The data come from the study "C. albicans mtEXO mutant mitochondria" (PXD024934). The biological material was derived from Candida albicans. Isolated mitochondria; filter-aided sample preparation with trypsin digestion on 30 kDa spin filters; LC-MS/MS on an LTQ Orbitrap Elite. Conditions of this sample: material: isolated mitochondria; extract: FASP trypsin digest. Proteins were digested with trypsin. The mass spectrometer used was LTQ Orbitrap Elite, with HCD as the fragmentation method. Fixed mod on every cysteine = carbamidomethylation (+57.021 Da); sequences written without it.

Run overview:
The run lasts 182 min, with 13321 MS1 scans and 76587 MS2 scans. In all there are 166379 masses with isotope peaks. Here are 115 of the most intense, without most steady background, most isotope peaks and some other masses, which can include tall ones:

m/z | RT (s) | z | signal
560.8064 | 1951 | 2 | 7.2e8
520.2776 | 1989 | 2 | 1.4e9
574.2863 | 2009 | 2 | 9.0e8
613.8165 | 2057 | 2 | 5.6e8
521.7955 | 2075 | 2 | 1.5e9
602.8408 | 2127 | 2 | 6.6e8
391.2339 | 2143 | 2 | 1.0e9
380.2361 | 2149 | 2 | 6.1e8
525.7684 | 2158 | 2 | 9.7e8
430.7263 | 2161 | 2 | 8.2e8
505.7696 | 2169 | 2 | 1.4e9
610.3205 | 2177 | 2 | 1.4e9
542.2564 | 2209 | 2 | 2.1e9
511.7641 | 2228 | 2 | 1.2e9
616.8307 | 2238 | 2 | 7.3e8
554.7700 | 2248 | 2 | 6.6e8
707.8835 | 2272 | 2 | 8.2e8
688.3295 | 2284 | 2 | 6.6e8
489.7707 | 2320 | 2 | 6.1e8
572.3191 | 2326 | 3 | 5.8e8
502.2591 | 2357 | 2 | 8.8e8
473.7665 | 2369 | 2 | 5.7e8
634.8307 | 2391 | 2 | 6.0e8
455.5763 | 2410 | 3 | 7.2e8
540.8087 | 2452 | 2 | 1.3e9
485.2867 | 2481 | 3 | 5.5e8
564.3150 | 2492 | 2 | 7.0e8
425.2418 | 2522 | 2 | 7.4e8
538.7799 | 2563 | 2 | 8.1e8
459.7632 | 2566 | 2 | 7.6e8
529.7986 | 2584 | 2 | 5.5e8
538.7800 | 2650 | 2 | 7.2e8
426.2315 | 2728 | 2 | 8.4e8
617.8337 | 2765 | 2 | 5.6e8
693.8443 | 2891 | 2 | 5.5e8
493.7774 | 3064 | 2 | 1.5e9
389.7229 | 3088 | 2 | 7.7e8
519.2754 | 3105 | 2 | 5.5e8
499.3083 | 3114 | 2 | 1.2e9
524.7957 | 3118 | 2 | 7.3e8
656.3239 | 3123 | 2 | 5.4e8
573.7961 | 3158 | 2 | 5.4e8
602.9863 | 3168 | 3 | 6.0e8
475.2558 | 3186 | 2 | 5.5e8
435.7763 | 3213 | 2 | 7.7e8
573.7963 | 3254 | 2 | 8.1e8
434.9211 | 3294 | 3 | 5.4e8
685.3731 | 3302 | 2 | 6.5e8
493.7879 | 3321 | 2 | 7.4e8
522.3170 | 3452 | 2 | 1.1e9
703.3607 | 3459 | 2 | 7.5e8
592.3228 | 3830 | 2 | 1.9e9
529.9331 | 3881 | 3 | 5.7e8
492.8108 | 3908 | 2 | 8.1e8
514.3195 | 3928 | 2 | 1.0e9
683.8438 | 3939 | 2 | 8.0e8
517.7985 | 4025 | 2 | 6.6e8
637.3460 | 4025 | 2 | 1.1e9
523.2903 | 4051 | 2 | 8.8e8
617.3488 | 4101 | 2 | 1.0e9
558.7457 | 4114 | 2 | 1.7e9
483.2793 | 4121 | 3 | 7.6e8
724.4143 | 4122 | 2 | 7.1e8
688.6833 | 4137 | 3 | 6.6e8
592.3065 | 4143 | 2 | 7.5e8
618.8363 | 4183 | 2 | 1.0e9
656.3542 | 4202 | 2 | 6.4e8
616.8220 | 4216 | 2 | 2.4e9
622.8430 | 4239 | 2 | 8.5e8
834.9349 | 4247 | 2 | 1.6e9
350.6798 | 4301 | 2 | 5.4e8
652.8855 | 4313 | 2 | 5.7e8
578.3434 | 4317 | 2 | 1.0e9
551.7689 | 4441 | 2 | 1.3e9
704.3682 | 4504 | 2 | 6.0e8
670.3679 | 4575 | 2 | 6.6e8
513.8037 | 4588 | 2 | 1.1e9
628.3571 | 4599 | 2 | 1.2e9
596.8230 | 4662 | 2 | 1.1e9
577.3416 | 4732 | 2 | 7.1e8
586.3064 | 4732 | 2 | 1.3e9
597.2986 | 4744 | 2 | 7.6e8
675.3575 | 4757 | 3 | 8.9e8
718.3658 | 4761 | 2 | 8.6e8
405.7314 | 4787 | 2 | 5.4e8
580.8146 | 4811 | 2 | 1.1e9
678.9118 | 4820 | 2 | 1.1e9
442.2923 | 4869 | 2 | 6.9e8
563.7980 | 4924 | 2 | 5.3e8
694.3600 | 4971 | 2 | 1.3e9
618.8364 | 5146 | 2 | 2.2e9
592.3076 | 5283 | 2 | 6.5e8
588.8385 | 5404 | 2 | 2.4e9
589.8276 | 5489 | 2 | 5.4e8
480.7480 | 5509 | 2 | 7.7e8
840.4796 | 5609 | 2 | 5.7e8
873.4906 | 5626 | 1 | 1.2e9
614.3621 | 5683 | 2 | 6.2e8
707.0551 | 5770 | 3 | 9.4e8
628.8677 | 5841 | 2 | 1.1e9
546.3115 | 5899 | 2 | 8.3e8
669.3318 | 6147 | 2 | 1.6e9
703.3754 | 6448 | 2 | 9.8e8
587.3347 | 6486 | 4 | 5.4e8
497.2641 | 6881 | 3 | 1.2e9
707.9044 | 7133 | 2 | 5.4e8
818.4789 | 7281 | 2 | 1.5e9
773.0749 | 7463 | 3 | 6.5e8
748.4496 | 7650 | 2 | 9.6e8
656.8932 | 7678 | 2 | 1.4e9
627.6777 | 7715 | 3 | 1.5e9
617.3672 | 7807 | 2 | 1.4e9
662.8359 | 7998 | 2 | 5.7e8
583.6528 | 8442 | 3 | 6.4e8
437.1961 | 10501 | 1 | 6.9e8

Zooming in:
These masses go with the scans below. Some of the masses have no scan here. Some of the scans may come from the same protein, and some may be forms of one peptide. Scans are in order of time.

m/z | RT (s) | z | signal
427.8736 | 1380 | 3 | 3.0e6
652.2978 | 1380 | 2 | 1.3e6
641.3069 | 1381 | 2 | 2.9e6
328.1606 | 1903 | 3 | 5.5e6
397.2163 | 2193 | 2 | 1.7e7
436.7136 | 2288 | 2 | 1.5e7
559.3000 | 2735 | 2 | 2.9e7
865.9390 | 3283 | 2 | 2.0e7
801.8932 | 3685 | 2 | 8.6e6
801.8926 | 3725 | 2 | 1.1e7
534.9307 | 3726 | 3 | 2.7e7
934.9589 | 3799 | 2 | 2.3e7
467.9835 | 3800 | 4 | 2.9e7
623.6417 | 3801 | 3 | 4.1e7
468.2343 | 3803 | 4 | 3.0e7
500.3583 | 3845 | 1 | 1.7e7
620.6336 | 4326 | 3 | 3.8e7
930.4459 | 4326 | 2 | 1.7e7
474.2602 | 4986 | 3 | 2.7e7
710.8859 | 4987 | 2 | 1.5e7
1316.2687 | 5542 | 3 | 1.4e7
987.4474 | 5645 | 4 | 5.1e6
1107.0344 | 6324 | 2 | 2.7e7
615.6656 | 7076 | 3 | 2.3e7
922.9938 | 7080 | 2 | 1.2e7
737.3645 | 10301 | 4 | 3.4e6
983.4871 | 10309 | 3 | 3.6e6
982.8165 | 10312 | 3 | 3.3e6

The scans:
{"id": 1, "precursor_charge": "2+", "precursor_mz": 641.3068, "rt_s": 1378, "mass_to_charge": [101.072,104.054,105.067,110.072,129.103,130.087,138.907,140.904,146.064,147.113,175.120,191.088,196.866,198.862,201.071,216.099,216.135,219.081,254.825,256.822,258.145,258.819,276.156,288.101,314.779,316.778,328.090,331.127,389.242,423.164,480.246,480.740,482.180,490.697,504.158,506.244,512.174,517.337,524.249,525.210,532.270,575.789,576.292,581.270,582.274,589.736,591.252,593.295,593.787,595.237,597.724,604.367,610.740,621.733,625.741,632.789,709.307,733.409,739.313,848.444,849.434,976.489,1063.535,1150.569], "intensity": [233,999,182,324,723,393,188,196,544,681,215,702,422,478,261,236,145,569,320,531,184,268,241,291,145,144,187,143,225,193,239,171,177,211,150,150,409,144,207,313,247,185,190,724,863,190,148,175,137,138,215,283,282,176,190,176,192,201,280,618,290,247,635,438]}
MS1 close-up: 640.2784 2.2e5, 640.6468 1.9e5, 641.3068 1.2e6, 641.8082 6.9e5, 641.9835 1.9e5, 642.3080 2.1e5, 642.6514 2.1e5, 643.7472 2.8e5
What each peak is:
m/z 147.113: y1 +K
m/z 276.156: y2 +E
m/z 389.242: y3 +L
m/z 517.337: y4 +K
m/z 604.367: y5 +S
m/z 733.409: y6 +E
m/z 848.444: y7 +D
m/z 976.489: y8 +Q
m/z 1063.535: y9 +S
m/z 532.270: y9++
m/z 1150.569: y10 +S
m/z 575.789: y10++
m/z 219.081: b2 +MS
m/z 129.103: y1-H2O
m/z 130.087: y1-NH3
m/z 258.145: y2-H2O
m/z 480.246: y8-NH3++
m/z 201.071: b2-H2O
m/z 288.101: b3-H2O
m/z 191.088: a2
m/z 632.789: parent-NH3++
m/z 216.099: int SQ
m/z 216.135: int SK
m/z 331.127: int SQD
m/z 101.072: Imm-Q
m/z 104.054: Imm-M
m/z 576.292: y10++ isotope
Likeliest peptide: MSSQDESKLEK [99%]

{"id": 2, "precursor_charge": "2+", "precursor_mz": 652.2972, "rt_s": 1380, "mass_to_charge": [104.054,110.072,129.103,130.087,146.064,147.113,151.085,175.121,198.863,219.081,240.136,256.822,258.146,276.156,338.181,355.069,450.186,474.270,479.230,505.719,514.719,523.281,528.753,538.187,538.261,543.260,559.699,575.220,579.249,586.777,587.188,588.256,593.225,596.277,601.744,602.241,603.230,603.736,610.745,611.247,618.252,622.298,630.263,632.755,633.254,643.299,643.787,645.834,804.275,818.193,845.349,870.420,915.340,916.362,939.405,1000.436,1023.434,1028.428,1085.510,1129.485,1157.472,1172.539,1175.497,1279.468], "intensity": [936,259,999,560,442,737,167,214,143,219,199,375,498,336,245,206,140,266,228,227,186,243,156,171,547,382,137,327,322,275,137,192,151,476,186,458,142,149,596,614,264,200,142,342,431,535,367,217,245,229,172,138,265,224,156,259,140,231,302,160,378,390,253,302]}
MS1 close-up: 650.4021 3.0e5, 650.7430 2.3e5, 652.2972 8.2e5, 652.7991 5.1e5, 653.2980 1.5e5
Against scan 1, this peptide measures about 21.98 Da heavier. Shared peaks include scan 1's b2, y1 and y2. Shifted by that mass, divided by the ion's charge: scan 1's y7 to 870.420, y9 to 1085.510, y9++ to 543.260, y10 to 1172.539, y10++ to 586.777.
What each peak is:
m/z 147.113: y1 +K
m/z 276.156: y2 +E
m/z 870.420: y7
m/z 1085.510: y9 +SQ
m/z 543.260: y9++
m/z 1172.539: y10 +S
m/z 586.777: y10++
m/z 219.081: b2 +MS
m/z 915.340: b8
m/z 1028.428: b9 +L
m/z 514.719: b9++
m/z 1157.472: b10 +E
m/z 579.249: b10++
m/z 129.103: y1-H2O
m/z 130.087: y1-NH3
m/z 258.146: y2-H2O
m/z 505.719: b9-H2O++
m/z 1000.436: a9
m/z 1129.485: a10
m/z 643.299: parent-H2O++
m/z 643.787: parent-NH3++
m/z 104.054: Imm-M
Likeliest peptide: MSSQDESKLEK with a sodium ion in place of a proton (+21.982 Da) (unlocalised) [90%]

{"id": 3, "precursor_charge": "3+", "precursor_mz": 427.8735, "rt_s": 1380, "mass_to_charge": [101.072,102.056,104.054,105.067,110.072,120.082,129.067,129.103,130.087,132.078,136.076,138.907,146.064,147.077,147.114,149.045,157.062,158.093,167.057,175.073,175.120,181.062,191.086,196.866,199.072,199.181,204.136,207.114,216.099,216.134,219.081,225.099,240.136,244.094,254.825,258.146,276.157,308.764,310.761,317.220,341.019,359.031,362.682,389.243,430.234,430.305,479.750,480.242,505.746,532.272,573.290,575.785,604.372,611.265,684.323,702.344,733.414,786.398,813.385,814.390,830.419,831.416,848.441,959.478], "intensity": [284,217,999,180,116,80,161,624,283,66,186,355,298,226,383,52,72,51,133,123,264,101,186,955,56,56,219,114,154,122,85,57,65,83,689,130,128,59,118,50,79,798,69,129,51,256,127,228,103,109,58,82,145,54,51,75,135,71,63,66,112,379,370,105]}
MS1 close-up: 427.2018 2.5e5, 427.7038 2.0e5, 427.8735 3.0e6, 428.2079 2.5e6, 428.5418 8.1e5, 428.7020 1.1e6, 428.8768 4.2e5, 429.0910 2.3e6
Same neutral mass as scan 1, at another charge and at about the same time. The peaks in common include that scan's y1, y2, y3, y5, y6, y7, y9++ and y10++.
What each peak is:
m/z 147.114: y1 +K
m/z 276.157: y2 +E
m/z 389.243: y3 +L
m/z 604.372: y5 +SK
m/z 733.414: y6 +E
m/z 848.441: y7 +D
m/z 532.272: y9++ +SQ
m/z 575.785: y10++ +S
m/z 219.081: b2 +MS
m/z 129.103: y1-H2O
m/z 130.087: y1-NH3
m/z 258.146: y2-H2O
m/z 831.416: y7-NH3
m/z 959.478: y8-NH3
m/z 479.750: y8-H2O++
m/z 480.242: y8-NH3++
m/z 191.086: a2
m/z 101.072: Imm-Q
m/z 102.056: Imm-E
m/z 104.054: Imm-M
Likeliest peptide: MSSQDESKLEK [99%]

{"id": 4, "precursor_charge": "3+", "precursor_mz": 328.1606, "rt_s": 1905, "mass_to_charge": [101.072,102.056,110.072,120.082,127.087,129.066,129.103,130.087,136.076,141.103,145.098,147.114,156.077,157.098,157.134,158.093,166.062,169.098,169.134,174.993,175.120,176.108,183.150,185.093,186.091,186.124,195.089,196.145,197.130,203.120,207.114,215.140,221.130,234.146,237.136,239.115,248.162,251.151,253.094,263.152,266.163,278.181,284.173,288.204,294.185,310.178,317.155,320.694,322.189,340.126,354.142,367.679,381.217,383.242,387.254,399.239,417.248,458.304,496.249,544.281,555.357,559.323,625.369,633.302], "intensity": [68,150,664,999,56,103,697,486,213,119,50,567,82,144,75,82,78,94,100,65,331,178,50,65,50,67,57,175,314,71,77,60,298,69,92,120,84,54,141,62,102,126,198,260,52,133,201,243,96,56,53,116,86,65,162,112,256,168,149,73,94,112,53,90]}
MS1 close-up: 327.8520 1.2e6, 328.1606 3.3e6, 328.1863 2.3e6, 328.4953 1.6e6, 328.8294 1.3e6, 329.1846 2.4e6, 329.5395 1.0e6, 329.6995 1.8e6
What each peak is:
m/z 147.114: y1 +K
m/z 294.185: y2 +F
m/z 381.217: y3 +S
m/z 496.249: y4 +D
m/z 633.302: y5 +H
m/z 317.155: y5++
m/z 367.679: y6++ +T
m/z 129.103: y1-H2O
m/z 130.087: y1-NH3
m/z 221.130: a2
m/z 340.126: int HDS
m/z 354.142: int THD
m/z 110.072: Imm-H
m/z 120.082: Imm-F
Likeliest peptide: TFTHDSFK [99%]

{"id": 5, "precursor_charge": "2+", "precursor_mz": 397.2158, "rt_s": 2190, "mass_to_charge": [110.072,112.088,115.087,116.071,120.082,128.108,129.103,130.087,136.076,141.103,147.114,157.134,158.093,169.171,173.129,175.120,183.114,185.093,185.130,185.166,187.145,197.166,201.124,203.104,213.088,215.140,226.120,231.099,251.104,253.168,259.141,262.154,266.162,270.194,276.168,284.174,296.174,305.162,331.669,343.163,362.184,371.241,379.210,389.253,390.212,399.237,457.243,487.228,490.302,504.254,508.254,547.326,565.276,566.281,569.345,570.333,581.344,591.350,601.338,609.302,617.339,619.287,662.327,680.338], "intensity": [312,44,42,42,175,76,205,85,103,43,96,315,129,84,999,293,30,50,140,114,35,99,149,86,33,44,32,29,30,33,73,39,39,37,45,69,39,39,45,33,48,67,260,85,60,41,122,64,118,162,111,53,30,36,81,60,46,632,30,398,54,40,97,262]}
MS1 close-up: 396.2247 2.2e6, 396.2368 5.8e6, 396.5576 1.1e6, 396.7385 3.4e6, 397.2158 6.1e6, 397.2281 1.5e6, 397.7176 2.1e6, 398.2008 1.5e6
What each peak is:
m/z 175.120: y1 +R
m/z 379.210: y3 +GF
m/z 508.254: y4 +E
m/z 609.302: y5 +T
m/z 680.338: y6 +A
m/z 185.130: b2 +LA
m/z 158.093: y1-NH3
m/z 305.162: y2-NH3
m/z 362.184: y3-NH3
m/z 662.327: y6-H2O
m/z 331.669: y6-H2O++
m/z 157.134: a2
m/z 112.088: Imm-R-NH3
m/z 120.082: Imm-F
Likeliest peptide: LATEGFR [99%]
Looks chimeric with: KVNDILNQSR, 3+, precursor 396.22. Ions: y2 262.154, y3 390.212, b4 457.243, y4 504.254, y5 617.339

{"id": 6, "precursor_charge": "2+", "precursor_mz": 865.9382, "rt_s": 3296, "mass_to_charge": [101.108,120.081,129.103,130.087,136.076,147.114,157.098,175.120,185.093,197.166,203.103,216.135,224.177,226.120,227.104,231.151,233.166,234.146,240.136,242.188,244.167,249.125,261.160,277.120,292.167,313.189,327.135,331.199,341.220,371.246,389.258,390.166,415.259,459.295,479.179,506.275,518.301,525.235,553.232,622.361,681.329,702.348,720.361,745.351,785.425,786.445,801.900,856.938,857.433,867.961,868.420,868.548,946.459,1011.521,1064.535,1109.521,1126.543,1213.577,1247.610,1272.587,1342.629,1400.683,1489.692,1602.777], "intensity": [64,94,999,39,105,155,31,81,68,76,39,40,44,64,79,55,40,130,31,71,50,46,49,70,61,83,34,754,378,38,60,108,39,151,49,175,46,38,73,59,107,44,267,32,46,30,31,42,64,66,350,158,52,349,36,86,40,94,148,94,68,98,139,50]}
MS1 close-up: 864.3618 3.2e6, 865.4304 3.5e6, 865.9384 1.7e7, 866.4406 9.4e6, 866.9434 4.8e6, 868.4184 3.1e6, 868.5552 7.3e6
What each peak is:
m/z 147.114: y1 +K
m/z 234.146: y2 +S
m/z 331.199: y3 +P
m/z 459.295: y4 +K
m/z 622.361: y5 +Y
m/z 785.425: y6 +Y
m/z 1011.521: y8 +PE
m/z 1126.543: y9 +D
m/z 1213.577: y10 +S
m/z 1342.629: y11 +E
m/z 1489.692: y12 +F
m/z 745.351: y12++
m/z 1602.777: y13 +L
m/z 801.900: y13++
m/z 242.188: b2 +KL
m/z 389.258: b3 +F
m/z 518.301: b4 +E
m/z 720.361: b6 +SD
m/z 946.459: b8 +PE
m/z 1109.521: b9 +Y
m/z 1272.587: b10 +Y
m/z 1400.683: b11 +K
m/z 129.103: y1-H2O
m/z 130.087: y1-NH3
m/z 216.135: y2-H2O
m/z 313.189: y3-H2O
m/z 224.177: b2-H2O
m/z 371.246: b3-H2O
m/z 702.348: b6-H2O
m/z 101.108: a1
m/z 856.938: parent-H2O++
m/z 857.433: parent-NH3++
m/z 157.098: int PS-CO
m/z 185.093: int PS
m/z 227.104: int PE
m/z 233.166: int LF-CO
m/z 249.125: int FE-CO
m/z 261.160: int LF
m/z 277.120: int FE
m/z 292.167: int YK
m/z 327.135: int YY
m/z 390.166: int PEY
m/z 479.179: int FESD
m/z 553.232: int PEYY
m/z 681.329: int PEYYK
m/z 120.081: Imm-F
m/z 136.076: Imm-Y
Likeliest peptide: KLFESDPEYYKPSK [99%]

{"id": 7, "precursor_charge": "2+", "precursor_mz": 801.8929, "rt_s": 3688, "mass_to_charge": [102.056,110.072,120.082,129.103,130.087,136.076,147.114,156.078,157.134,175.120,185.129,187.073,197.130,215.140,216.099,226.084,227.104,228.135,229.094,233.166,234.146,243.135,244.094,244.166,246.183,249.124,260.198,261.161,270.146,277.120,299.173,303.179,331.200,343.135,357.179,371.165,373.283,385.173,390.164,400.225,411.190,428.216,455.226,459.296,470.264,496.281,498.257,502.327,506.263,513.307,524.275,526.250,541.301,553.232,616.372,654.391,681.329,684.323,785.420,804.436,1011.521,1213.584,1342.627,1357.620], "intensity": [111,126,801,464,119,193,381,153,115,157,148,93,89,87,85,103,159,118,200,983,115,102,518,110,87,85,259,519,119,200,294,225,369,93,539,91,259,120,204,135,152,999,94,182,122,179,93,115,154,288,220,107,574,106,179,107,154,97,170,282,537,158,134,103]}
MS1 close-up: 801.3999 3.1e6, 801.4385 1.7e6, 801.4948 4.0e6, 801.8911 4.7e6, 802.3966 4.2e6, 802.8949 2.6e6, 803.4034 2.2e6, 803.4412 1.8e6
Relative to scan 6, the neutral mass is about 128.09 Da lighter. Shared peaks include that scan's y1, y2, y3, y4, y6, y8, y10 and y11. Moved by the same mass: scan 6's b3 to 261.161 (b2 here).
What each peak is:
m/z 147.114: y1 +K
m/z 234.146: y2 +S
m/z 331.200: y3 +P
m/z 459.296: y4 +K
m/z 785.420: y6 +YY
m/z 1011.521: y8 +PE
m/z 506.263: y8++
m/z 1213.584: y10 +SD
m/z 1342.627: y11 +E
m/z 261.161: b2 +LF
m/z 129.103: y1-H2O
m/z 130.087: y1-NH3
m/z 233.166: a2
m/z 553.232: int PEYY
m/z 681.329: int PEYYK
m/z 102.056: Imm-E
m/z 120.082: Imm-F
m/z 136.076: Imm-Y
Likeliest peptide: LFESDPEYYKPSK [99%]

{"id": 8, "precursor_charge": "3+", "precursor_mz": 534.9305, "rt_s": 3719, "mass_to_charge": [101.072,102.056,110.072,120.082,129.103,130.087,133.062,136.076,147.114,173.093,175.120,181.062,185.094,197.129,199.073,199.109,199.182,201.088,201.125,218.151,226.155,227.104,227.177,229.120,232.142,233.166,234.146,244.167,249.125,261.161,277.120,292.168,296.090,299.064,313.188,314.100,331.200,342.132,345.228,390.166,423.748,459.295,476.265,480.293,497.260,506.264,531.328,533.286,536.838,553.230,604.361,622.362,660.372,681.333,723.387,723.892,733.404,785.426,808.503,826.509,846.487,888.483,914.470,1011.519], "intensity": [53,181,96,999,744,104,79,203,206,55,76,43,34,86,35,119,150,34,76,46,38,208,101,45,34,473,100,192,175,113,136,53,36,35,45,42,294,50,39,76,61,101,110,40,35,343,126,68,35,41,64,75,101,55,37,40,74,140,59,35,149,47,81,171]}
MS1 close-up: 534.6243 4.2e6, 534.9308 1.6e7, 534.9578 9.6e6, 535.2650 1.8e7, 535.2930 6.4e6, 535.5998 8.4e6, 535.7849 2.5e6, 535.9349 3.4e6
Same neutral mass as scan 7, at another charge. Shared peaks include scan 7's b2, y1, y2, y3, y4, y6, y8 and y8++.
What each peak is:
m/z 147.114: y1 +K
m/z 234.146: y2 +S
m/z 331.200: y3 +P
m/z 459.295: y4 +K
m/z 622.362: y5 +Y
m/z 785.426: y6 +Y
m/z 914.470: y7 +E
m/z 1011.519: y8 +P
m/z 506.264: y8++
m/z 261.161: b2 +LF
m/z 129.103: y1-H2O
m/z 130.087: y1-NH3
m/z 313.188: y3-H2O
m/z 497.260: y8-H2O++
m/z 233.166: a2
m/z 185.094: int PS
m/z 199.109: int PE-CO
m/z 226.155: int KP
m/z 227.104: int PE
m/z 249.125: int FE-CO
m/z 277.120: int FE
m/z 292.168: int YK
m/z 342.132: int DPE
m/z 390.166: int PEY
m/z 553.230: int PEYY
m/z 681.333: int PEYYK
m/z 102.056: Imm-E
m/z 120.082: Imm-F
m/z 136.076: Imm-Y
Likeliest peptide: LFESDPEYYKPSK [99%]

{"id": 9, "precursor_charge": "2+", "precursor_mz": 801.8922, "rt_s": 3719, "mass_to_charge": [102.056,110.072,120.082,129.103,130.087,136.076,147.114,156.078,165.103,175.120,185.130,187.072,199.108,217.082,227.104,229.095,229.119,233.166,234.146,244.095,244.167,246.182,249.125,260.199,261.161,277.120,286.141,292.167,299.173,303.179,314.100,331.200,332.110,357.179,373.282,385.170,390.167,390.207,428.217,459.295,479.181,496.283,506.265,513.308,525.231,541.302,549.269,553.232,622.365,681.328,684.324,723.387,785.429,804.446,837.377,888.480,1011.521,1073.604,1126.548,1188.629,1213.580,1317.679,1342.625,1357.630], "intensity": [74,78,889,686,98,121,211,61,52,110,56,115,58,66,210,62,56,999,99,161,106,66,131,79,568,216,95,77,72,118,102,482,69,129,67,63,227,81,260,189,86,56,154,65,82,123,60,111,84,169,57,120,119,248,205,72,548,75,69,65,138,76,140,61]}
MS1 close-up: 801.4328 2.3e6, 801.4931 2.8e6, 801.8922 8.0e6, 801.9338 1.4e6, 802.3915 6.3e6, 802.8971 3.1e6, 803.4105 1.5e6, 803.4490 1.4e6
Same neutral mass as scan 8, at another charge and at about the same time. Shared peaks include that scan's y1, y2, y3, y4, y5, y6, y8 and y8++.
What each peak is:
m/z 147.114: y1 +K
m/z 234.146: y2 +S
m/z 331.200: y3 +P
m/z 459.295: y4 +K
m/z 622.365: y5 +Y
m/z 785.429: y6 +Y
m/z 1011.521: y8 +PE
m/z 506.265: y8++
m/z 1126.548: y9 +D
m/z 1213.580: y10 +S
m/z 1342.625: y11 +E
m/z 261.161: b2 +LF
m/z 390.207: b3 +E
m/z 129.103: y1-H2O
m/z 130.087: y1-NH3
m/z 233.166: a2
m/z 199.108: int PE-CO
m/z 217.082: int ES
m/z 227.104: int PE
m/z 249.125: int FE-CO
m/z 277.120: int FE
m/z 292.167: int YK
m/z 314.100: int ESD-H2O
m/z 332.110: int ESD
m/z 390.167: int PEY
m/z 479.181: int FESD
m/z 553.232: int PEYY
m/z 681.328: int PEYYK
m/z 102.056: Imm-E
m/z 120.082: Imm-F
m/z 136.076: Imm-Y
Likeliest peptide: LFESDPEYYKPSK [99%]
Looks chimeric with: GVKEDGKDIESVIGR, 2+, precursor 801.43. Ions: y1 175.120, y8 888.480, y10 1073.604, y11 1188.629, y12 1317.679

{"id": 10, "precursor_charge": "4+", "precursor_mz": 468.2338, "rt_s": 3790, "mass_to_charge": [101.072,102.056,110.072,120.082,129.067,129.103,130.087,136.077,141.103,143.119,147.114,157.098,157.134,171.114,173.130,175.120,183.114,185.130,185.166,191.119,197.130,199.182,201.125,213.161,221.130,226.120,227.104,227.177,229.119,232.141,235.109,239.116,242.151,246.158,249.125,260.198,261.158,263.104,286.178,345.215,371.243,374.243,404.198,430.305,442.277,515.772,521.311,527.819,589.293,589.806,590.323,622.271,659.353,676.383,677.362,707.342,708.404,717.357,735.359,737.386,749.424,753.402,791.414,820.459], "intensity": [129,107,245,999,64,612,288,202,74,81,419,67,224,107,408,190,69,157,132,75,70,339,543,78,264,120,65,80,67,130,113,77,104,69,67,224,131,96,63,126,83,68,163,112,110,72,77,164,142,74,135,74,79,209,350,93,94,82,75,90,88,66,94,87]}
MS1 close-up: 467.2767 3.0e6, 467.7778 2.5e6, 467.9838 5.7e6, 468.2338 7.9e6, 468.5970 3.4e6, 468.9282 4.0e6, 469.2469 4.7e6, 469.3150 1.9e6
What each peak is:
m/z 147.114: y1 +K
m/z 260.198: y2 +L
m/z 430.305: y4 +GL
m/z 249.125: b2 +TF
m/z 129.103: y1-H2O
m/z 130.087: y1-NH3
m/z 286.178: y6-NH3++
m/z 235.109: b4-H2O++
m/z 221.130: a2
m/z 242.151: int AGL
m/z 110.072: Imm-H
m/z 120.082: Imm-F
Likeliest peptide: TFTHDSFKDDSSAGLLK at M+1 [75%]

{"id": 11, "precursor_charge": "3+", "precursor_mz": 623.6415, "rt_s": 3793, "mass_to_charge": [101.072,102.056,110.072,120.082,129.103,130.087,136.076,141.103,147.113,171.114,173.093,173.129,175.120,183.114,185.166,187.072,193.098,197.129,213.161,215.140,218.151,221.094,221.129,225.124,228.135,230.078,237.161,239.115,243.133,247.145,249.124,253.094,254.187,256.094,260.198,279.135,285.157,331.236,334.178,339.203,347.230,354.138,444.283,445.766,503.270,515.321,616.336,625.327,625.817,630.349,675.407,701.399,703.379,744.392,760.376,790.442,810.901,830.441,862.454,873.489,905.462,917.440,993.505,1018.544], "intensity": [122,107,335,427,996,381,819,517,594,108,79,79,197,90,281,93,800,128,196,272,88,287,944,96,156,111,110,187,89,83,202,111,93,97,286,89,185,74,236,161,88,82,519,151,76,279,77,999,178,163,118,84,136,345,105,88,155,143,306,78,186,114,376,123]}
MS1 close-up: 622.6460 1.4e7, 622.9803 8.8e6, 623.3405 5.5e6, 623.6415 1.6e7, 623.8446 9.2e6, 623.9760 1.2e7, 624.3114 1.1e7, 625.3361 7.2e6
Against scan 4, this peptide measures about 886.44 Da heavier. Shared peaks include that scan's y1. Moved by the same mass, divided by the ion's charge: scan 4's y5++ to 760.376 (y14++ here), y6++ to 810.901 (y15++ here).
What each peak is:
m/z 147.113: y1 +K
m/z 260.198: y2 +L
m/z 675.407: y7
m/z 790.442: y8 +D
m/z 905.462: y9 +D
m/z 760.376: y14++
m/z 810.901: y15++ +T
m/z 249.124: b2 +TF
m/z 129.103: y1-H2O
m/z 130.087: y1-NH3
m/z 625.327: y12-H2O++
m/z 625.817: y12-NH3++
m/z 221.129: a2
m/z 110.072: Imm-H
m/z 120.082: Imm-F
Likeliest peptide: TFTHDSFKDDSSAGLLK [90%]
Looks chimeric with: LNGVSSDEILAK, 2+, precursor 623.34. Ions: y2 218.151, b2 228.135, b3 285.157, y3 331.236, y8 862.454, y10 1018.544

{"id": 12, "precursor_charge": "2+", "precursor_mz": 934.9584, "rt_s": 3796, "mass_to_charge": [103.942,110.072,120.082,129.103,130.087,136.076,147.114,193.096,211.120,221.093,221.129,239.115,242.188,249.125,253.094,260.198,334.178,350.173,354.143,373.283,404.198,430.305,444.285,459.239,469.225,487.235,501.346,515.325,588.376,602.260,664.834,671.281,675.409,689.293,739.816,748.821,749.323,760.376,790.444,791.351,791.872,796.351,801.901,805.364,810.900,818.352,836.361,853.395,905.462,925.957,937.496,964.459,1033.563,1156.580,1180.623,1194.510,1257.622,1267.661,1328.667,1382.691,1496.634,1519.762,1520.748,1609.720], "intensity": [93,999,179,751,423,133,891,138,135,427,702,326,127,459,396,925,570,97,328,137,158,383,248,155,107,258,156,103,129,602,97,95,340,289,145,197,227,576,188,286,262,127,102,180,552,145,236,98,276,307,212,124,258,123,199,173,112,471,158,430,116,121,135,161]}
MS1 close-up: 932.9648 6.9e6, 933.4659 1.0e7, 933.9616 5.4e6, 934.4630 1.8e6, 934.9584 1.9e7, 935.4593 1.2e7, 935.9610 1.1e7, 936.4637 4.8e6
The same neutral mass as scan 11, in a different charge state and at about the same time. Shared peaks include that scan's b2, y1, y2, y7, y9, y14++ and y15++.
What each peak is:
m/z 147.114: y1 +K
m/z 260.198: y2 +L
m/z 373.283: y3 +L
m/z 430.305: y4 +G
m/z 501.346: y5 +A
m/z 588.376: y6 +S
m/z 675.409: y7 +S
m/z 905.462: y9 +DD
m/z 1033.563: y10 +K
m/z 1180.623: y11 +F
m/z 1267.661: y12 +S
m/z 1382.691: y13 +D
m/z 760.376: y14++ +H
m/z 810.900: y15++ +T
m/z 249.125: b2 +TF
m/z 350.173: b3 +T
m/z 487.235: b4 +H
m/z 602.260: b5 +D
m/z 689.293: b6 +S
m/z 836.361: b7 +F
m/z 964.459: b8 +K
m/z 1194.510: b10 +DD
m/z 1496.634: b14
m/z 748.821: b14++
m/z 1609.720: b15 +L
m/z 805.364: b15++
m/z 129.103: y1-H2O
m/z 130.087: y1-NH3
m/z 242.188: y2-H2O
m/z 801.901: y15-H2O++
m/z 469.225: b4-H2O
m/z 671.281: b6-H2O
m/z 818.352: b7-H2O
m/z 739.816: b14-H2O++
m/z 853.395: b16-NH3++
m/z 221.129: a2
m/z 459.239: a4
m/z 925.957: parent-H2O++
m/z 211.120: int TH-CO
m/z 239.115: int TH
m/z 253.094: int HD
m/z 354.143: int THD
m/z 110.072: Imm-H
m/z 120.082: Imm-F
m/z 749.323: b14++ isotope
Likeliest peptide: TFTHDSFKDDSSAGLLK [99%]

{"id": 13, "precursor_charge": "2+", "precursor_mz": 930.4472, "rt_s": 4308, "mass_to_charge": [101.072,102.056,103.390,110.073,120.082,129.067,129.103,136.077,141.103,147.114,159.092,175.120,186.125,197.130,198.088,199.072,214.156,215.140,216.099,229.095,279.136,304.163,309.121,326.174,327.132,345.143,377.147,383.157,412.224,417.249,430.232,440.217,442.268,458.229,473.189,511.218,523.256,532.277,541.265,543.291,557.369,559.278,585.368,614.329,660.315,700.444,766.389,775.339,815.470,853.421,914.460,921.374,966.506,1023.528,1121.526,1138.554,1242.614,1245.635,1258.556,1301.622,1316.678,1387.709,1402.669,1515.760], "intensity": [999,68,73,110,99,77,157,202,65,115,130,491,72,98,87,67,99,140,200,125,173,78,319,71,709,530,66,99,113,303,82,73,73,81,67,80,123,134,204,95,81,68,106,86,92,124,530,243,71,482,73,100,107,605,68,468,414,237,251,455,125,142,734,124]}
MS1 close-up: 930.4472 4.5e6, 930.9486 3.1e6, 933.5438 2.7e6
What each peak is:
m/z 175.120: y1 +R
m/z 304.163: y2 +E
m/z 417.249: y3 +I
m/z 532.277: y4 +D
m/z 766.389: y6 +PH
m/z 853.421: y7 +S
m/z 966.506: y8 +L
m/z 1023.528: y9 +G
m/z 1138.554: y10 +D
m/z 1301.622: y11 +Y
m/z 1402.669: y12 +T
m/z 1515.760: y13 +I
m/z 345.143: b3 +ESQ
m/z 458.229: b4 +I
m/z 559.278: b5 +T
m/z 1121.526: y10-NH3
m/z 199.072: b2-H2O
m/z 327.132: b3-H2O
m/z 440.217: b4-H2O
m/z 541.265: b5-H2O
m/z 102.056: a1
m/z 430.232: a4
m/z 197.130: int IT-H2O
m/z 198.088: int SQ-H2O
m/z 215.140: int IT
m/z 216.099: int SQ
m/z 101.072: Imm-Q
m/z 110.073: Imm-H
m/z 136.077: Imm-Y
Likeliest peptide: ESQITYDGLSPHDIER [99%]

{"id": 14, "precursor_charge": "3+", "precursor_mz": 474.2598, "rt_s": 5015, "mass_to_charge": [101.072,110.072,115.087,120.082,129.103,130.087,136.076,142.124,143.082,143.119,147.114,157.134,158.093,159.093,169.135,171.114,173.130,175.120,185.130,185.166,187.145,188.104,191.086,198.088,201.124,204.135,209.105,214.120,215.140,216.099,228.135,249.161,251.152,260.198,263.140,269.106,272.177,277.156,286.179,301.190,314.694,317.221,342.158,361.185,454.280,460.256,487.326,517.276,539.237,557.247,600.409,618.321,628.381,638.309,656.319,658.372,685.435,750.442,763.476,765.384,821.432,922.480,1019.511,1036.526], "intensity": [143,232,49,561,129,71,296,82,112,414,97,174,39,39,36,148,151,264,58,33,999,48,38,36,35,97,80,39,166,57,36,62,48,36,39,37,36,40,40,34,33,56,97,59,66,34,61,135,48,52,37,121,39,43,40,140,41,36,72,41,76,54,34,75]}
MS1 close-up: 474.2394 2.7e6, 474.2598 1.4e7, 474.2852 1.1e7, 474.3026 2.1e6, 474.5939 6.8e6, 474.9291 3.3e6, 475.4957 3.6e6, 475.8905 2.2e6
What each peak is:
m/z 147.114: y1 +K
m/z 204.135: y2 +G
m/z 317.221: y3 +I
m/z 454.280: y4 +H
m/z 658.372: y6 +GF
m/z 821.432: y7 +Y
m/z 922.480: y8 +T
m/z 1036.526: y9 +N
m/z 215.140: b2 +TI
m/z 286.179: b3 +A
m/z 129.103: y1-H2O
m/z 130.087: y1-NH3
m/z 1019.511: y9-NH3
m/z 187.145: a2
m/z 143.119: int AV-CO
m/z 157.134: int IA-CO
m/z 171.114: int AV
m/z 185.130: int IA
m/z 188.104: int NT-CO
m/z 198.088: int NT-H2O
m/z 214.120: int VN
m/z 216.099: int NT
m/z 251.152: int HI
m/z 342.158: int GFH
m/z 110.072: Imm-H
m/z 120.082: Imm-F
m/z 136.076: Imm-Y
Likeliest peptide: TIAVNTYGFHIGK [99%]

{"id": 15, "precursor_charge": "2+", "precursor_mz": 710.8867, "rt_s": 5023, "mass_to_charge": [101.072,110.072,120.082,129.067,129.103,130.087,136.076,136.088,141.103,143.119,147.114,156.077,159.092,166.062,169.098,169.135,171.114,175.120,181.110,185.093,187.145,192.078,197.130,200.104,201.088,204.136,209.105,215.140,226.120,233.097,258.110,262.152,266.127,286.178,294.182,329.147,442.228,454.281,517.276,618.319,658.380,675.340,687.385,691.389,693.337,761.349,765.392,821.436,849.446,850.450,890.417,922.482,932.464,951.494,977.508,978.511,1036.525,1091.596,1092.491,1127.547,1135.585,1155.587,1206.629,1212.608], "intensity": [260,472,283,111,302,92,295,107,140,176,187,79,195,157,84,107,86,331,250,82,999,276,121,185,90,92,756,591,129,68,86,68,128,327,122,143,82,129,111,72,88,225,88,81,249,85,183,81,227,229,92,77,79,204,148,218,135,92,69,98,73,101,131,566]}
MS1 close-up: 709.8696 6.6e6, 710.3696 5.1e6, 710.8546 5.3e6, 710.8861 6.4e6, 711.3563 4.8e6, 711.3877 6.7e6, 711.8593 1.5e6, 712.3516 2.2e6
Same neutral mass as scan 14, in a different charge state and at about the same time. Recurring here: scan 14's b3, y1, y2, y4, y6, y7, y8 and y9.
What each peak is:
m/z 147.114: y1 +K
m/z 204.136: y2 +G
m/z 454.281: y4 +HI
m/z 658.380: y6 +GF
m/z 821.436: y7 +Y
m/z 922.482: y8 +T
m/z 1036.525: y9 +N
m/z 1135.585: y10 +V
m/z 1206.629: y11 +A
m/z 215.140: b2 +TI
m/z 286.178: b3 +A
m/z 129.103: y1-H2O
m/z 130.087: y1-NH3
m/z 197.130: b2-H2O
m/z 187.145: a2
m/z 110.072: Imm-H
m/z 120.082: Imm-F
m/z 136.076: Imm-Y
Likeliest peptide: TIAVNTYGFHIGK [99%]
Looks chimeric with: AGAELQSATSAAVSR, 2+, precursor 709.87. Ions: b2 129.067, y1 175.120, b3 200.104, y2 262.152, b4 329.147, y9 849.446, y10 977.508

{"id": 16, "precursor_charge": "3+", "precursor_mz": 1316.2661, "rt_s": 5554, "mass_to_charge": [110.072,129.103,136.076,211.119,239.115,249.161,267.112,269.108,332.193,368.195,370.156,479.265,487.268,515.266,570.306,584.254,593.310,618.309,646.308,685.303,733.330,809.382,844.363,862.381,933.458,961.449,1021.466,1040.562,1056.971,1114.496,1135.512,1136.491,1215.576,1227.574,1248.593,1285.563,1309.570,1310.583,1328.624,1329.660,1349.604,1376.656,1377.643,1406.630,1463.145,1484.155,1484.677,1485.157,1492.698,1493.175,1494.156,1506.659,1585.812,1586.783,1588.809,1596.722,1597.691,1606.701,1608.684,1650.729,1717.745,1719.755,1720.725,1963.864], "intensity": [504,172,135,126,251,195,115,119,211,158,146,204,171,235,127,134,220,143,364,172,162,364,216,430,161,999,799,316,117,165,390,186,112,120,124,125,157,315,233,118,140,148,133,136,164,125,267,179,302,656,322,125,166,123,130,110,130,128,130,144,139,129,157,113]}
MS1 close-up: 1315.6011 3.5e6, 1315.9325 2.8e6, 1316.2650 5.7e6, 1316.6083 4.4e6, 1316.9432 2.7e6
What each peak is:
m/z 332.193: y3 +NAK
m/z 479.265: y4 +F
m/z 593.310: y5 +N
m/z 809.382: y7 +SE
m/z 1021.466: y9 +PD
m/z 1135.512: y10 +N
m/z 1248.593: y11 +L
m/z 1376.656: y12 +Q
m/z 1606.701: y14 +N[+0.9840]D
m/z 1720.725: y15 +N
m/z 1309.570: y22++
m/z 1493.175: y26++
m/z 1650.729: y29++ +SEV
m/z 515.266: b4
m/z 646.308: b5 +M
m/z 733.330: b6 +S
m/z 862.381: b7 +E
m/z 961.449: b8 +V
m/z 1328.624: b12
m/z 1056.971: b18++
m/z 1285.563: b22++
m/z 1349.604: b23++ +Q
m/z 1463.145: b25++ +LN
m/z 129.103: y1-H2O
m/z 1484.155: y26-H2O++
m/z 844.363: b7-H2O
m/z 249.161: a2
m/z 487.268: a4
m/z 618.309: a5
m/z 933.458: a8
m/z 211.119: int TH-CO
m/z 239.115: int TH
m/z 267.112: int EH
m/z 269.108: int HM
m/z 368.195: int PGVN
m/z 370.156: int THM
m/z 110.072: Imm-H
m/z 136.076: Imm-Y
Likeliest peptide: YLTHMSEVPGVNPYEHEEINN[+0.9840]DQLNPDSENFNAK at M+1 [55%]; or YLTHMSEVPGVNPYEHEEIN[+0.9840]NDQLNPDSENFNAK at M+1 [25%]; or YLTHMSEVPGVNPYEHEEINNDQ[+0.9840]LNPDSENFNAK at M+1 [10%]

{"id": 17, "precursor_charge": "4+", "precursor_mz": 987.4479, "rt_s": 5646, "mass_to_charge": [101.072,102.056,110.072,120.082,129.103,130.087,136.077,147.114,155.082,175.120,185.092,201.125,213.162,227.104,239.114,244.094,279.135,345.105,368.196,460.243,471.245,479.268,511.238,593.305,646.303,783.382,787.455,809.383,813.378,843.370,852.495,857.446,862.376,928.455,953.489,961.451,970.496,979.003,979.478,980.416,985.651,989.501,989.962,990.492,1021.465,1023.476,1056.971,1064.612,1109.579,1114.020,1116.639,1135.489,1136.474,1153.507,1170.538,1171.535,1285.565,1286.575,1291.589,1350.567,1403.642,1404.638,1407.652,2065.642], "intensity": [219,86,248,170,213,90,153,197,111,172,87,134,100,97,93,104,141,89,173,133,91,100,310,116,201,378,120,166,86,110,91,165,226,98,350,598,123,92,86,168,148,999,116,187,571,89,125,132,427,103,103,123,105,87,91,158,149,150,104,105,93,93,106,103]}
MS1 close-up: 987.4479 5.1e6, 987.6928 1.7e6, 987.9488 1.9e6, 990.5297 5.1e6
What each peak is:
m/z 147.114: y1 +K
m/z 479.268: y4 +FNA
m/z 593.305: y5 +N
m/z 809.383: y7 +SE
m/z 1021.465: y9 +PD
m/z 511.238: y9++
m/z 1135.489: y10 +N
m/z 646.303: b5
m/z 862.376: b7 +SE
m/z 961.451: b8 +V
m/z 1056.971: b18++
m/z 1170.538: b20++ +IN
m/z 1285.565: b22++ +N[+0.9840]D
m/z 129.103: y1-H2O
m/z 130.087: y1-NH3
m/z 201.125: y2-NH3
m/z 345.105: int NN[+0.9840]D
m/z 368.196: int PGVN
m/z 101.072: Imm-Q
m/z 102.056: Imm-E
m/z 110.072: Imm-H
m/z 120.082: Imm-F
m/z 136.077: Imm-Y
Likeliest peptide: YLTHMSEVPGVNPYEHEEINN[+0.9840]DQLNPDSENFNAK at M+1 [65%]; or YLTHMSEVPGVNPYEHEEIN[+0.9840]NDQLNPDSENFNAK at M+1 [10%]; or YLTHMSEVPGVNPYEHEEINNDQLN[+0.9840]PDSENFNAK at M+1 [5%]

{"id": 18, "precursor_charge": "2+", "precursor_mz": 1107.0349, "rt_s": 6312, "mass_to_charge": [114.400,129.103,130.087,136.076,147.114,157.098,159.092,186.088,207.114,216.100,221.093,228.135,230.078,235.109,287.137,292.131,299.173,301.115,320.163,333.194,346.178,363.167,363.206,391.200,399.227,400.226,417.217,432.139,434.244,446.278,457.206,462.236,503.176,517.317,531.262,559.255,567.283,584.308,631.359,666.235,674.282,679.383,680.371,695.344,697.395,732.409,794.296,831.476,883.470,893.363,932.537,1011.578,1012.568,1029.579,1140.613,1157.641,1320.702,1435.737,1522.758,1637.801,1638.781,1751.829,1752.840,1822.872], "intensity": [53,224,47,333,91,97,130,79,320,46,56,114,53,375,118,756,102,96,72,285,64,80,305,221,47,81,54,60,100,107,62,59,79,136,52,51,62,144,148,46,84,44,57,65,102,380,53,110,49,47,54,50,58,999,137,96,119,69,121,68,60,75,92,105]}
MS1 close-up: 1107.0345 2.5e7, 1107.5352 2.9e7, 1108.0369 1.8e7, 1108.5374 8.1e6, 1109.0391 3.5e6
What each peak is:
m/z 147.114: y1 +K
m/z 333.194: y2 +W
m/z 446.278: y3 +L
m/z 517.317: y4 +A
m/z 631.359: y5 +N
m/z 732.409: y6 +T
m/z 831.476: y7 +V
m/z 1029.579: y9 +PT
m/z 1157.641: y10 +Q
m/z 1320.702: y11 +Y
m/z 1435.737: y12 +D
m/z 1522.758: y13 +S
m/z 1637.801: y14 +D
m/z 1751.829: y15 +N
m/z 1822.872: y16 +A
m/z 235.109: b2 +AY
m/z 292.131: b3 +G
m/z 391.200: b4 +V
m/z 462.236: b5 +A
m/z 893.363: b9
m/z 129.103: y1-H2O
m/z 130.087: y1-NH3
m/z 1140.613: y10-NH3
m/z 559.255: b6-NH3
m/z 674.282: b7-NH3
m/z 207.114: a2
m/z 363.206: a4
m/z 434.244: a5
m/z 157.098: int GV
m/z 186.088: int AN
m/z 216.100: int TN
m/z 221.093: int YG
m/z 228.135: int GVA
m/z 230.078: int ND
m/z 287.137: int TNA
m/z 299.173: int NAL
m/z 301.115: int AND
m/z 320.163: int YGV
m/z 399.227: int PTVT
m/z 432.139: int NDSD
m/z 584.308: int PTVTNA
m/z 136.076: Imm-Y
m/z 159.092: Imm-W
m/z 1752.840: y15 isotope
Likeliest peptide: AYGVANDSDYQPTVTNALWK [99%]

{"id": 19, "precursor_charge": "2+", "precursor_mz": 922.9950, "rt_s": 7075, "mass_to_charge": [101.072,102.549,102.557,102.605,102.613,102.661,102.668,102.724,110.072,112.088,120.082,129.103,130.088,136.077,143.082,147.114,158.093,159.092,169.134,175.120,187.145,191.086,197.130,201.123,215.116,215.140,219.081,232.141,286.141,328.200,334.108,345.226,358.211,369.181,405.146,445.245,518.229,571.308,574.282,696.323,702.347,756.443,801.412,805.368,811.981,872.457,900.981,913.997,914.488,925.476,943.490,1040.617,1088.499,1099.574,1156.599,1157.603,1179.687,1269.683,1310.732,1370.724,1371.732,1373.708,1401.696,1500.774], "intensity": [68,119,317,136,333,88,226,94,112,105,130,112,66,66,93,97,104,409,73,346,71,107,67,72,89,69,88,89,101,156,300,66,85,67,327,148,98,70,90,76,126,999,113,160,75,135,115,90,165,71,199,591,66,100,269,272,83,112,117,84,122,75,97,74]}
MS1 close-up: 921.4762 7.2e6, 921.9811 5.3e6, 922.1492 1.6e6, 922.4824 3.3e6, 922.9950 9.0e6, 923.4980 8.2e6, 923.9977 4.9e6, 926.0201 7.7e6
What each peak is:
m/z 175.120: y1 +R
m/z 232.141: y2 +G
m/z 345.226: y3 +L
m/z 1040.617: y10
m/z 756.443: y14++
m/z 219.081: b2 +SM
m/z 334.108: b3 +D
m/z 405.146: b4 +A
m/z 518.229: b5 +I
m/z 805.368: b7 +MR
m/z 1088.499: b10 +PGE
m/z 1401.696: b13 +LTV
m/z 1500.774: b14 +V
m/z 158.093: y1-NH3
m/z 215.116: y2-NH3
m/z 328.200: y3-NH3
m/z 1179.687: y11-NH3
m/z 1310.732: y12-NH3
m/z 191.086: a2
m/z 913.997: parent-H2O++
m/z 914.488: parent-NH3++
m/z 187.145: int LT-CO
m/z 197.130: int LT-H2O
m/z 201.123: int TV
m/z 215.140: int LT
m/z 112.088: Imm-R-NH3
Likeliest peptide: SMDAIMRPGELTVVLGR [99%]

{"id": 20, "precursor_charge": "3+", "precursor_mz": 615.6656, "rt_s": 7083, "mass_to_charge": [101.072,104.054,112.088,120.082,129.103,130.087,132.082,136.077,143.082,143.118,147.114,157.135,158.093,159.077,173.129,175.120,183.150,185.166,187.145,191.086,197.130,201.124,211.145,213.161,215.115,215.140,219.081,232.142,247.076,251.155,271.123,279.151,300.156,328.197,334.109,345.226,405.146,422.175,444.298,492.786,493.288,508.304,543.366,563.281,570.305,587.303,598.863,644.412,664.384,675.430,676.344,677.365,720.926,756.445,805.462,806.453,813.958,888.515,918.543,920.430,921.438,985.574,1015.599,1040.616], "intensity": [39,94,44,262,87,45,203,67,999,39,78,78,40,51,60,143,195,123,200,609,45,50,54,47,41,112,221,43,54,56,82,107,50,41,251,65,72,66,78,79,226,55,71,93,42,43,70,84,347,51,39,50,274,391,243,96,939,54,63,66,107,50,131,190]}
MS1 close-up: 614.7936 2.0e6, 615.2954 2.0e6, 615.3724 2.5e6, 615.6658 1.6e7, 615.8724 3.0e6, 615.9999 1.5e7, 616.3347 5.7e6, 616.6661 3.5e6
Same neutral mass as scan 19, in a different charge state and at about the same time. Shared peaks include that scan's b2, b3, b4, y1, y2, y3, y10 and y14++.
What each peak is:
m/z 175.120: y1 +R
m/z 232.142: y2 +G
m/z 345.226: y3 +L
m/z 444.298: y4 +V
m/z 543.366: y5 +V
m/z 644.412: y6 +T
m/z 1040.616: y10
m/z 598.863: y11++ +R
m/z 664.384: y12++ +M
m/z 720.926: y13++ +I
m/z 756.445: y14++ +A
m/z 813.958: y15++ +D
m/z 219.081: b2 +SM
m/z 334.109: b3 +D
m/z 405.146: b4 +A
m/z 158.093: y1-NH3
m/z 215.115: y2-NH3
m/z 328.197: y3-NH3
m/z 191.086: a2
m/z 173.129: int TV-CO
m/z 185.166: int VL-CO
m/z 187.145: int LT-CO
m/z 197.130: int LT-H2O
m/z 201.124: int TV
m/z 213.161: int VL
m/z 215.140: int LT
m/z 247.076: int MD
m/z 300.156: int DAI
m/z 104.054: Imm-M
m/z 112.088: Imm-R-NH3
Likeliest peptide: SMDAIMRPGELTVVLGR [99%]

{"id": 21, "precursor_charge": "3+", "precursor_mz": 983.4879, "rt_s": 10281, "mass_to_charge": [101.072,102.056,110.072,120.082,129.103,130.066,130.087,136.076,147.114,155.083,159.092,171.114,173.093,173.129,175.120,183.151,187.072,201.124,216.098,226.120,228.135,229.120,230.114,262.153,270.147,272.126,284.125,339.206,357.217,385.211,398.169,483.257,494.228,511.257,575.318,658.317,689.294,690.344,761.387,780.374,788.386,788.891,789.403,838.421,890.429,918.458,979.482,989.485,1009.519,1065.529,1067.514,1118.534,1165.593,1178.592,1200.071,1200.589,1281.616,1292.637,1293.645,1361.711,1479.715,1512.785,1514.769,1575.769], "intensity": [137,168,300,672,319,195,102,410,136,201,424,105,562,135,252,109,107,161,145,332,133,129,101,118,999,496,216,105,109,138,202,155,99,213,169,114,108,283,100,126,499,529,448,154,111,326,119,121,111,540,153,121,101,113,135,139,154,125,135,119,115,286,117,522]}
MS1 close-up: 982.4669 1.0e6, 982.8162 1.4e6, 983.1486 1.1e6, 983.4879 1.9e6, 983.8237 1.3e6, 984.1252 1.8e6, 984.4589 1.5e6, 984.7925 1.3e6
What each peak is:
m/z 175.120: y1 +R
m/z 979.482: y9
m/z 1165.593: y11 +SV
m/z 1512.785: y14 +PHL
m/z 1200.071: y22++
m/z 1281.616: y23++ +Y
m/z 272.126: b3 +GDV
m/z 385.211: b4 +I
m/z 357.217: a4
m/z 102.056: Imm-E
m/z 110.072: Imm-H
m/z 120.082: Imm-F
m/z 136.076: Imm-Y
Likeliest peptide: GDVIYSAETDVHFPHLSVGDTLEFAAR at M+2 [75%]

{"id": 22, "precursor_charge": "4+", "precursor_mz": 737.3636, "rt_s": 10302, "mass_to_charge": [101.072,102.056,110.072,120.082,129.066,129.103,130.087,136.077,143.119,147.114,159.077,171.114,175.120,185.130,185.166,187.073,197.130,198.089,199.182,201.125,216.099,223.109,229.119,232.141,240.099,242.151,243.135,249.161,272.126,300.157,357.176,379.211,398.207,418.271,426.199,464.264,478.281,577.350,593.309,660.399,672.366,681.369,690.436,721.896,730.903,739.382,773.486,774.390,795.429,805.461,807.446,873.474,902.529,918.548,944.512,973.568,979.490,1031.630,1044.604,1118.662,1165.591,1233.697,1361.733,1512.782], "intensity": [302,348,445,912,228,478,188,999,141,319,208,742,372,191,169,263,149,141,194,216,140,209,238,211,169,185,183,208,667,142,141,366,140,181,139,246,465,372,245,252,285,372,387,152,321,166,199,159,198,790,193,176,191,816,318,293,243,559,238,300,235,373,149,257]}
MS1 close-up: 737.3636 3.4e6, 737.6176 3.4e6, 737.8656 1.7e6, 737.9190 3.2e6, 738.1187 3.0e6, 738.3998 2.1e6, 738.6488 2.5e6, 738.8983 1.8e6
What each peak is:
m/z 175.120: y1 +R
m/z 464.264: y4 +FAA
m/z 593.309: y5 +E
m/z 807.446: y7 +TL
m/z 979.490: y9 +GD
m/z 1165.591: y11 +SV
m/z 1512.782: y14 +PHL
m/z 272.126: b3 +GDV
m/z 102.056: Imm-E
m/z 110.072: Imm-H
m/z 120.082: Imm-F
m/z 136.077: Imm-Y
Likeliest peptide: GDVIYSAETDVHFPHLSVGDTLEFAAR [90%]

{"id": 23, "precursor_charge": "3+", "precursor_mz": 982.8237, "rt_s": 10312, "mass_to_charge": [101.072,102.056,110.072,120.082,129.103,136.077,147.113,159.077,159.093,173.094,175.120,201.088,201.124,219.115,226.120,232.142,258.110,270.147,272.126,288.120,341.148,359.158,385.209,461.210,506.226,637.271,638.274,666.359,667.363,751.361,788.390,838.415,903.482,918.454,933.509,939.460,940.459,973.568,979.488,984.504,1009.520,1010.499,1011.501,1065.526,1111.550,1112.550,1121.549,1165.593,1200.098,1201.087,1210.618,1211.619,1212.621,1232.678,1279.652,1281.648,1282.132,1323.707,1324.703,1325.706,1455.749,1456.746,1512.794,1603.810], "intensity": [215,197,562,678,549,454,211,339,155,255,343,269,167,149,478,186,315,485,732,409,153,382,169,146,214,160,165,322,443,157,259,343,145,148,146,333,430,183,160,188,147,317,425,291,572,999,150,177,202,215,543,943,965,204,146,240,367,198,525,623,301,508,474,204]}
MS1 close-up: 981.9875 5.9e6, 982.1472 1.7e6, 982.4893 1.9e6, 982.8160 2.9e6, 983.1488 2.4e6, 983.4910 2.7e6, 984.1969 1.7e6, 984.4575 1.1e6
Same neutral mass as scan 22, at another charge and at about the same time. Recurring here: scan 22's b3, y1, y9, y11 and y14.
What each peak is:
m/z 175.120: y1 +R
m/z 979.488: y9
m/z 1165.593: y11 +SV
m/z 1512.794: y14 +PHL
m/z 1200.098: y22++
m/z 272.126: b3 +GDV
m/z 385.209: b4 +I
m/z 1112.550: y20-NH3++
m/z 288.120: int SAE
m/z 359.158: int SVGD
m/z 102.056: Imm-E
m/z 110.072: Imm-H
m/z 120.082: Imm-F
m/z 136.077: Imm-Y
Likeliest peptide: GDVIYSAETDVHFPHLSVGDTLEFAAR [90%]

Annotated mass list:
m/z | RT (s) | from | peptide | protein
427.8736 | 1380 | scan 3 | MSSQDESKLEK | CDR1
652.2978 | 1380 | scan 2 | MSSQDESKLEK with a sodium ion in place of a proton (+21.982 Da); the site is not settled | CDR1
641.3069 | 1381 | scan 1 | MSSQDESKLEK | CDR1
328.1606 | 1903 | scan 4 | TFTHDSFK | CDR1
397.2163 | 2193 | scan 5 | LATEGFR | CDR1
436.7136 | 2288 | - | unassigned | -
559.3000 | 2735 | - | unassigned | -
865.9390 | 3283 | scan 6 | KLFESDPEYYKPSK | CDR1
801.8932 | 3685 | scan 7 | LFESDPEYYKPSK | CDR1
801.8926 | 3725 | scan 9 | LFESDPEYYKPSK | CDR1
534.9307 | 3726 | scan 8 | LFESDPEYYKPSK | CDR1
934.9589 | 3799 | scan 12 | TFTHDSFKDDSSAGLLK | CDR1
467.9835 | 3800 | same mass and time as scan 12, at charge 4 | TFTHDSFKDDSSAGLLK | CDR1
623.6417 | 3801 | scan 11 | TFTHDSFKDDSSAGLLK | CDR1
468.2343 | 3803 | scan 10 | TFTHDSFKDDSSAGLLK at M+1 (uncertain) | CDR1, if the peptide is right
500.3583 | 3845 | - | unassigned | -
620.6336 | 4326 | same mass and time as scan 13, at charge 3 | ESQITYDGLSPHDIER | CDR1 (or a close relative)
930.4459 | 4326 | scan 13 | ESQITYDGLSPHDIER | CDR1 (or a close relative)
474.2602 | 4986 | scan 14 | TIAVNTYGFHIGK | CDR1 (or a close relative)
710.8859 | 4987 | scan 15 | TIAVNTYGFHIGK | CDR1 (or a close relative)
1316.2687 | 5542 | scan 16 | YLTHMSEVPGVNPYEHEEINN[+0.9840]DQLNPDSENFNAK at M+1 (uncertain) | CDR1
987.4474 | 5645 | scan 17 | YLTHMSEVPGVNPYEHEEINN[+0.9840]DQLNPDSENFNAK at M+1 (uncertain) | CDR1, if the peptide is right
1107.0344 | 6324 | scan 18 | AYGVANDSDYQPTVTNALWK | CDR1
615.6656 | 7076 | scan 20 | SMDAIMRPGELTVVLGR | CDR1 (or a close relative)
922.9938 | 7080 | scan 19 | SMDAIMRPGELTVVLGR | CDR1 (or a close relative)
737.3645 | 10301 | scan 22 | GDVIYSAETDVHFPHLSVGDTLEFAAR | CDR1 (or a close relative)
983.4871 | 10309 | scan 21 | GDVIYSAETDVHFPHLSVGDTLEFAAR at M+2 (uncertain) | CDR1 (or a close relative), if the peptide is right
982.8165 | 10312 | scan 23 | GDVIYSAETDVHFPHLSVGDTLEFAAR | CDR1 (or a close relative)

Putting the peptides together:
- Scans 1, 2, 3, 4, 5, 6, 7, 8, 9, 11, 12, 13, 14, 15, 16, 18, 19, 20, 22 and 23: 12 peptides of Pleiotropic ABC efflux transporter of multiple drugs CDR1 (CDR1, Q5ANA3). These scans cover residues 6-16, 49-99, 107-120, 130-156, 172-188, 199-227 and 231-257 of its 1501 residues. 4 of the peptides could also come from a close relative. Scans 10, 17 and 21 may belong here too.